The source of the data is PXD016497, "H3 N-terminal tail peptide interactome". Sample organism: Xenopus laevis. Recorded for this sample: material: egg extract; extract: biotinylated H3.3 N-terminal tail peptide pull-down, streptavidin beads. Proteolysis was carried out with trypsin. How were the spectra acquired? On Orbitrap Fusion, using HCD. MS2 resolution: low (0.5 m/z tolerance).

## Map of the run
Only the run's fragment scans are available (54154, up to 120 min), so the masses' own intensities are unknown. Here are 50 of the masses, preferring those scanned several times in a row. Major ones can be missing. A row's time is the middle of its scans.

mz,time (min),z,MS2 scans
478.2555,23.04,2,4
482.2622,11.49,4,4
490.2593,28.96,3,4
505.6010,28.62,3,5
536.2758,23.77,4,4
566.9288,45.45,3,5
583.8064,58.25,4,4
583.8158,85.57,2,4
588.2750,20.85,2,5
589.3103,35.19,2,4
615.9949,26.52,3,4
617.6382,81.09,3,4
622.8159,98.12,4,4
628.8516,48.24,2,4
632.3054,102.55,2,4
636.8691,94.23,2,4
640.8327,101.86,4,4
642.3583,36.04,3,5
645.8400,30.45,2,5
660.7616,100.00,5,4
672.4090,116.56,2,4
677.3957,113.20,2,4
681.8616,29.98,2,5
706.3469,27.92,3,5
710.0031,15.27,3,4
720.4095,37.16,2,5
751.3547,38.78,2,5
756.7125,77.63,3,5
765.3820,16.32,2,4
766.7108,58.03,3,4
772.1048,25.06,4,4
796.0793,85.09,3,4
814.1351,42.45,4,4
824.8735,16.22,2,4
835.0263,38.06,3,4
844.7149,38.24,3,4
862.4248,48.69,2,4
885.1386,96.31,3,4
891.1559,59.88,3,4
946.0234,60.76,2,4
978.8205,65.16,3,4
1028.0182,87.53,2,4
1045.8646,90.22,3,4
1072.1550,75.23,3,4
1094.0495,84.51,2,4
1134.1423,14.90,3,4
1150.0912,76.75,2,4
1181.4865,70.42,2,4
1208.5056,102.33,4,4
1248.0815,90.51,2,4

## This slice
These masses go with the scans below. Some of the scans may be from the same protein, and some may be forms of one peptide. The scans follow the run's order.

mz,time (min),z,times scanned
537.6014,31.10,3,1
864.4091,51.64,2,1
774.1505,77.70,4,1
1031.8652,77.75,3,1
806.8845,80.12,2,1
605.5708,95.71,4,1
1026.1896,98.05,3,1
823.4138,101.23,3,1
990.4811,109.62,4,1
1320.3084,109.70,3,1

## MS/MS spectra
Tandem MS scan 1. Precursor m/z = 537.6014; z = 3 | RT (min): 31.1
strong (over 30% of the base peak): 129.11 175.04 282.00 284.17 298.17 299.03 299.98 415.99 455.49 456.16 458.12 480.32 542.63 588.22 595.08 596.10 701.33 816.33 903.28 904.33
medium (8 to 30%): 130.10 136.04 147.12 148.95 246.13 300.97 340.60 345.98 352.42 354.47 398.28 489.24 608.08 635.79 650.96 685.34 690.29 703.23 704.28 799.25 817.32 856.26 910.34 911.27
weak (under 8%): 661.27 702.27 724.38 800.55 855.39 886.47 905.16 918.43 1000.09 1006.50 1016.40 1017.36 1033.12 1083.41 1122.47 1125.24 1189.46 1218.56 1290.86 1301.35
Fragment ions: 595.08 b5; 903.28 y8; 298.17 b5^2; 455.49 b8^2; 175.04 y1; 904.33 y8 13C; 458.12 b4; 596.10 b5 13C; 588.22 y5; 701.33 y6; 816.33 y7; 246.13 y2; 489.24 y4; 398.28 b7^2; 354.47 b6^2; 910.34 b8; 817.32 y7 13C; 690.29 b6-H2O; 911.27 b8 13C; 702.27 y6 13C; 1016.40 y9; 1017.36 y9 13C; 1122.47 b10; 1218.56 b11-H2O
Top hit: ARDDHISDLVNEAR
ID confidence: 0.99

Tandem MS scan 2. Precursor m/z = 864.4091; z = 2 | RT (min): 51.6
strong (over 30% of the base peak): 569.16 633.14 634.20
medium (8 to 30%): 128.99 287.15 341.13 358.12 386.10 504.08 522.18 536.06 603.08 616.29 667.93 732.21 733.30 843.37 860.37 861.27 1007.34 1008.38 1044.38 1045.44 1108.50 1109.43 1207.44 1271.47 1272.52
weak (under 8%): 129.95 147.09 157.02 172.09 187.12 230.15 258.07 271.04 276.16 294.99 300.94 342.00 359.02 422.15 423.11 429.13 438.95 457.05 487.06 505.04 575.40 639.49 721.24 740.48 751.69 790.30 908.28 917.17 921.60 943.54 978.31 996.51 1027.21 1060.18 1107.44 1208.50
Fragment ions: 633.14 y5; 634.20 y5 13C; 732.21 y6; 1108.50 y9; 1271.47 y10; 386.10 b4; 1007.34 y8; 603.08 b6-NH3; 1272.52 y10 13C; 128.99 a2 or y1-H2O; 733.30 y6 13C; 536.06 y4; 860.37 y7; 1008.38 y8 13C; 843.37 y7-NH3; 504.08 y8^2; 358.12 a4; 157.02 b2; 422.15 y3; 429.13 a5; 457.05 b5; 721.24 b7; 271.04 b3; 438.95 b5-H2O; 147.09 y1; 258.07 y2-NH3; 978.31 b9-H2O
Top hit: VGNDAYTFQVPNM(ox)QK
ID confidence: 0.99

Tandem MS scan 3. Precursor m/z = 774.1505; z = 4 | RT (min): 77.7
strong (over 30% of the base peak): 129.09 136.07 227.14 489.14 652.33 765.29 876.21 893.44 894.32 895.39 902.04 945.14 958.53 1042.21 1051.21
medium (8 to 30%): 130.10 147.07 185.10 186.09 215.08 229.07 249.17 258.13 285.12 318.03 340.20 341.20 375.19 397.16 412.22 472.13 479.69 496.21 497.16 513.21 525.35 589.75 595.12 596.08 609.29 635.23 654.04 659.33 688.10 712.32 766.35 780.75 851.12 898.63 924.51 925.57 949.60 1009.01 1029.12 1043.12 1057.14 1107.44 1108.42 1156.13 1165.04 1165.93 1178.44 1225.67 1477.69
Fragment ions: 652.33 y6; 894.32 y8; 765.29 y7; 129.09 y1-H2O; 902.04 b16^2; 1051.21 b20^2; 895.39 y8 13C; 489.14 y5; 1042.21 b20-H2O^2; 958.53 b17^2; 136.07 Imm-Y; 949.60 b17-H2O^2; 496.21 b5-NH3; 766.35 y7 13C; 1107.44 y11; 635.23 y6-NH3; 397.16 b4-NH3; 1165.04 b22^2; 375.19 y4; 285.12 b3; 609.29 b6-NH3; 1108.42 y11 13C; 186.09 b2; 513.21 b5; 472.13 y5-NH3; 1178.44 y12; 1156.13 b22-H2O^2; 147.07 y1; 589.75 y12^2; 318.03 y3; 1225.67 b11 or y23-H2O^2
Top hit: QGVEVIIDKENHLTPEIAGGVELYNGNGK
ID confidence: 0.99

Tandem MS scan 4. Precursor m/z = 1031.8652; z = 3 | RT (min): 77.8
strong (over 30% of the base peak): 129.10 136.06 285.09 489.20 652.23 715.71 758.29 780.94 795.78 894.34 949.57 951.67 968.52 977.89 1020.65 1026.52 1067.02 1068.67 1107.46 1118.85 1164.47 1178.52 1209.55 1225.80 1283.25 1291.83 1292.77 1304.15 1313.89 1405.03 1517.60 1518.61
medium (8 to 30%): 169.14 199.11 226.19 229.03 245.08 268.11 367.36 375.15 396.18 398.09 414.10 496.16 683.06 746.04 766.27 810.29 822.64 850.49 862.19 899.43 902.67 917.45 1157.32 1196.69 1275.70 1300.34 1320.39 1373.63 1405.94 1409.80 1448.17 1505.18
Same neutral mass as scan 3, in a different charge state and at about the same time. Recurring here: that scan's b3, y4, y5, y6, y8, y11 and y12.
Fragment ions: 949.57 b17-H2O^2; 1517.60 y15; 1178.52 y12; 129.10 y1-H2O; 1518.61 y15 13C; 1107.46 y11; 136.06 Imm-Y; 1405.03 y26^2; 285.09 b3; 489.20 y5; 894.34 y8; 652.23 y6; 414.10 b4; 496.16 b5-NH3; 810.29 y16^2; 245.08 y5^2; 375.15 y4; 268.11 b3-NH3; 396.18 b4-H2O
Top hit: QGVEVIIDKENHLTPEIAGGVELYNGNGK
ID confidence: 0.90

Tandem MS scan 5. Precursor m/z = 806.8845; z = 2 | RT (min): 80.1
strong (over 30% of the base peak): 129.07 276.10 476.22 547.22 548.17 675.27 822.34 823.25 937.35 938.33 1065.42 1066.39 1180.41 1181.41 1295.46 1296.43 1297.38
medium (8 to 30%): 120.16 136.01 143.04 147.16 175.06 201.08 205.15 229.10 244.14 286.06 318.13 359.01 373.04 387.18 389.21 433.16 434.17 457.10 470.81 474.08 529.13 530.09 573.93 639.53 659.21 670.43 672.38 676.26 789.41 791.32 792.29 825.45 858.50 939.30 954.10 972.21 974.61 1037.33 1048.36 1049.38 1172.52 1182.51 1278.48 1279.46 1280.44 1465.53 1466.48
Fragment ions: 1295.46 y11; 1296.43 y11 13C; 937.35 y8; 822.34 y7; 1180.41 y10; 547.22 y5; 675.27 y6; 476.22 y4; 1065.42 y9; 276.10 y2; 823.25 y7 13C; 1181.41 y10 13C; 433.16 b4; 205.15 b2; 175.06 y1; 389.21 y3; 1048.36 b9-H2O; 1278.48 y11-NH3; 659.21 b6-NH3; 1279.46 y11-NH3 13C; 676.26 b6; 318.13 b3; 530.09 b5-H2O; 1465.53 y13; 434.17 b4 13C; 1466.48 y13 13C; 791.32 b7
Top hit: FGIDDQDFQASLTR
ID confidence: 0.99

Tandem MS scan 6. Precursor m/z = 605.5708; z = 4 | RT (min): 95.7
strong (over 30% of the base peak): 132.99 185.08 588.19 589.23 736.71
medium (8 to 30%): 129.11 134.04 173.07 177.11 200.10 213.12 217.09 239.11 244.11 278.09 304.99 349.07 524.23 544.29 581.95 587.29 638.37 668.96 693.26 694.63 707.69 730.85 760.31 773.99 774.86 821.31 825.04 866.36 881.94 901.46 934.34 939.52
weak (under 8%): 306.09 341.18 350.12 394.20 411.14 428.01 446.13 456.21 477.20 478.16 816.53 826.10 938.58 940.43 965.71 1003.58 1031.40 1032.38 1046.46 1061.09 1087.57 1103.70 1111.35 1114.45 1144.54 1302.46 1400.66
Fragment ions: 588.19 y15^3; 736.71 y19^3; 185.08 a2; 129.11 y1-H2O; 638.37 y11^2; 760.31 y13^2; 881.94 y15^2; 278.09 y2; 213.12 b2; 581.95 y10^2; 707.69 y18^3; 825.04 y14^2; 866.36 b15^2; 524.23 y9^2; 239.11 y4^2; 477.20 y4; 1031.40 b9
Top hit: VISDKDLEMLLDRSDLVAQMK
ID confidence: 0.99

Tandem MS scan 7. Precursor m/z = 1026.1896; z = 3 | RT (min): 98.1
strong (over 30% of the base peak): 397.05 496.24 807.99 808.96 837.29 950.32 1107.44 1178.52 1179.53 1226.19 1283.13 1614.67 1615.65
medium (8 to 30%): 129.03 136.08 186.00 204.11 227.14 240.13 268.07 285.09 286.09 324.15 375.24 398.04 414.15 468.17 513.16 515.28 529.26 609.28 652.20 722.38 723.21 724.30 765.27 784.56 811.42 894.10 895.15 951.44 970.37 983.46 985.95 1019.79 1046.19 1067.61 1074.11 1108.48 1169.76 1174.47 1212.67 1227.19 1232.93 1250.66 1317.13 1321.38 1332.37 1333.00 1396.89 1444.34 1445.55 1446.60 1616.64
Against scan 3, this peptide measures about 17.03 Da lighter. The peaks in common include that scan's y4, y6, y7, y11 and y12. Shifted by that mass, divided by the ion's charge: that scan's b3 to 268.07, b5 to 496.24, b17^2 to 950.32.
Fragment ions: 1178.52 y12; 397.05 b4; 1107.44 y11; 950.32 b17^2; 496.24 b5; 837.29 b8; 186.00 y2-H2O; 129.03 y1-H2O; 1108.48 y11 13C; 765.27 y7; 609.28 b6; 375.24 y4; 985.95 b18^2; 468.17 a5; 652.20 y6; 268.07 b3; 722.38 b7; 204.11 y2; 136.08 Imm-Y; 240.13 a3; 970.37 y27^3
Top hit: (pyro)-QGVEVIIDKENHLTPEIAGGVELYNGNGK
ID confidence: 0.90

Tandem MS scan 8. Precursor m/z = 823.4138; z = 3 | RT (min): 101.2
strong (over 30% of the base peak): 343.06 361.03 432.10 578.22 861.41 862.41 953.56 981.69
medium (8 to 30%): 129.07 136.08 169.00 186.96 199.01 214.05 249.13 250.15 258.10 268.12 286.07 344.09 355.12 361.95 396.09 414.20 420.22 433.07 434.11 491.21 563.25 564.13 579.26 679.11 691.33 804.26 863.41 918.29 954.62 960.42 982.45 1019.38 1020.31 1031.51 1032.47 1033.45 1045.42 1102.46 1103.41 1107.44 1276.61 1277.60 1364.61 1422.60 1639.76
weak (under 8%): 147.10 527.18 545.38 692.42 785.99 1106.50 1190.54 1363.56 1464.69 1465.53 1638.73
Fragment ions: 432.10 b5; 343.06 b4-H2O; 361.03 b4; 861.41 y9; 862.41 y9 13C; 578.22 y6; 953.56 y21^2; 960.42 y10; 1031.51 y11; 691.33 y7; 420.22 y4; 286.07 b3-H2O; 433.07 b5 13C; 804.26 b18^2 or y8; 199.01 b2-H2O; 1102.46 y12; 129.07 y1-H2O; 361.95 b4 13C; 579.26 y6 13C; 1019.38 y22^2; 491.21 y5; 1276.61 y14; 1045.42 y23-H2O^2; 563.25 b6; 1277.60 y14 13C; 1639.76 y18 13C; 1638.73 y18; 692.42 y7 13C; 1465.53 y16 13C; 1363.56 y15; 147.10 y1; 1464.69 y16
Top hit: (ac)-SSSGAMPAVSSTSSSAAVGILSATTAK
ID confidence: 0.99

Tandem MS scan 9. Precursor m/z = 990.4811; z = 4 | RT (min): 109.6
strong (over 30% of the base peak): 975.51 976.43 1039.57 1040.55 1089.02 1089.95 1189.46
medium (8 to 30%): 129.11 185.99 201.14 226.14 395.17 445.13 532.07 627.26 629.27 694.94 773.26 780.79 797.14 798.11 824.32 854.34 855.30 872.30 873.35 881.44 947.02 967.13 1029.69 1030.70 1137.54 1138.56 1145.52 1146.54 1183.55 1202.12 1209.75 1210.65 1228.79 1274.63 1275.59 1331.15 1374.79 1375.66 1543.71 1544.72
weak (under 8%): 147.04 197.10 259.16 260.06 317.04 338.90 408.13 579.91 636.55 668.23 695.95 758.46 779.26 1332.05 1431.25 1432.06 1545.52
Fragment ions: 975.51 y18^2; 1089.02 y20^2; 1039.57 y19^2; 872.30 b8; 694.94 y12^2; 947.02 y17^2; 1029.69 y28^3; 1210.65 b11; 1145.52 y10 or y21^2; 1374.79 y25^2; 881.44 y16^2; 1274.63 y11; 824.32 y15^2; 1331.15 y24^2; 1275.59 y11 13C; 855.30 b8-NH3; 854.34 b8-H2O; 445.13 y4 or b4; 780.79 y14^2; 1543.71 y28^2 or y14-NH3; 532.07 b5; 627.26 b6-H2O; 185.99 b2; 395.17 y7^2; 773.26 b7; 1431.25 y26^2
Top hit: NAMQSIQVPQLSLEEIVQGMNSGDNENELRSTQAAR as its M+1 isotope
ID confidence: 0.99

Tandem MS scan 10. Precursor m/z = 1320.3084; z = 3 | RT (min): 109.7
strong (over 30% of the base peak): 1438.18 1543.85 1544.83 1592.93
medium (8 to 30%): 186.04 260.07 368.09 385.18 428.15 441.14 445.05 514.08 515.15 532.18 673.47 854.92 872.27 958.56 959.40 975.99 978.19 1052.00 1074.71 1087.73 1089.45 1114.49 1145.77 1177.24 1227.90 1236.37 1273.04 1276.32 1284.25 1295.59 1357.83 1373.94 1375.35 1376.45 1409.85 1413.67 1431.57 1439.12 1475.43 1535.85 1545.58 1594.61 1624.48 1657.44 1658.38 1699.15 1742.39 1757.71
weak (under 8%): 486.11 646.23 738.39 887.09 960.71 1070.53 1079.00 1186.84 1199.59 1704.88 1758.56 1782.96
Fragment ions: 1543.85 y28^2; 1592.93 y29^2; 872.27 b8; 1227.90 b23^2; 1431.57 y26^2; 514.08 b5-H2O; 1089.45 y20^2; 1657.44 y30^2; 445.05 y4 or b4; 1145.77 y21^2 or y10; 1757.71 y32^2 or b32^2; 532.18 b5; 186.04 b2; 428.15 y4-NH3 or b4-NH3; 1704.88 y31-H2O^2; 1199.59 b22^2
Top hit: NAMQSIQVPQLSLEEIVQGMNSGDNENELRSTQAAR as its M+1 isotope
ID confidence: 0.50
Could also be: NAMQSIQVPQLSLEEIVQGMNSGDNEN(deam)ELRSTQAAR [0.15]; NAMQSIQVPQLSLEEIVQGMNSGDN(deam)ENELRSTQAAR [0.10]; NAMQSIQVPQLSLEEIVQGMN(deam)SGDNENELRSTQAAR [0.05]

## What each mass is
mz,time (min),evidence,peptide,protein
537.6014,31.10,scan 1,ARDDHISDLVNEAR,atp6v1e1.L
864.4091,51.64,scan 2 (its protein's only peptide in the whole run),VGNDAYTFQVPNM(ox)QK,kpna2 (rests on one peptide)
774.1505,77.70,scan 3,QGVEVIIDKENHLTPEIAGGVELYNGNGK,a variant or close relative of atp6v1e1.L
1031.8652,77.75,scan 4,QGVEVIIDKENHLTPEIAGGVELYNGNGK,a variant or close relative of atp6v1e1.L
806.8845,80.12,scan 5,FGIDDQDFQASLTR,a variant or close relative of pip4k2c
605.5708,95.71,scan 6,VISDKDLEMLLDRSDLVAQMK,Proliferation-associated SNF2-like protein (A0A974HBG5)
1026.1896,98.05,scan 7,(pyro)-QGVEVIIDKENHLTPEIAGGVELYNGNGK,a variant or close relative of atp6v1e1.L
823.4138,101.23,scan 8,(ac)-SSSGAMPAVSSTSSSAAVGILSATTAK,pip4k2c
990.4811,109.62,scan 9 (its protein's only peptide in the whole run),NAMQSIQVPQLSLEEIVQGMNSGDNENELRSTQAAR as its M+1 isotope,kpna2 (rests on one peptide)
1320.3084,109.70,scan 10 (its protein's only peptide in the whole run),NAMQSIQVPQLSLEEIVQGMNSGDNENELRSTQAAR as its M+1 isotope (uncertain),kpna2 (rests on one peptide)

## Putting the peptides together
- Scans 1, 3, 4 and 7: 2 peptides of ATPase, H+ transporting, lysosomal 31kDa, V1 subunit E1 L homeolog (atp6v1e1.L, Q7SZ08) or of its close relatives.
- Scans 2, 9 and 10: 2 peptides of Importin subunit alpha-1 (kpna2, P52171). These scans cover residues 63-98 and 504-518 of its 523 residues.
- Scans 5 and 8: 2 peptides of Phosphatidylinositol 5-phosphate 4-kinase type-2 gamma (pip4k2c, Q5PQ01) or of its close relatives.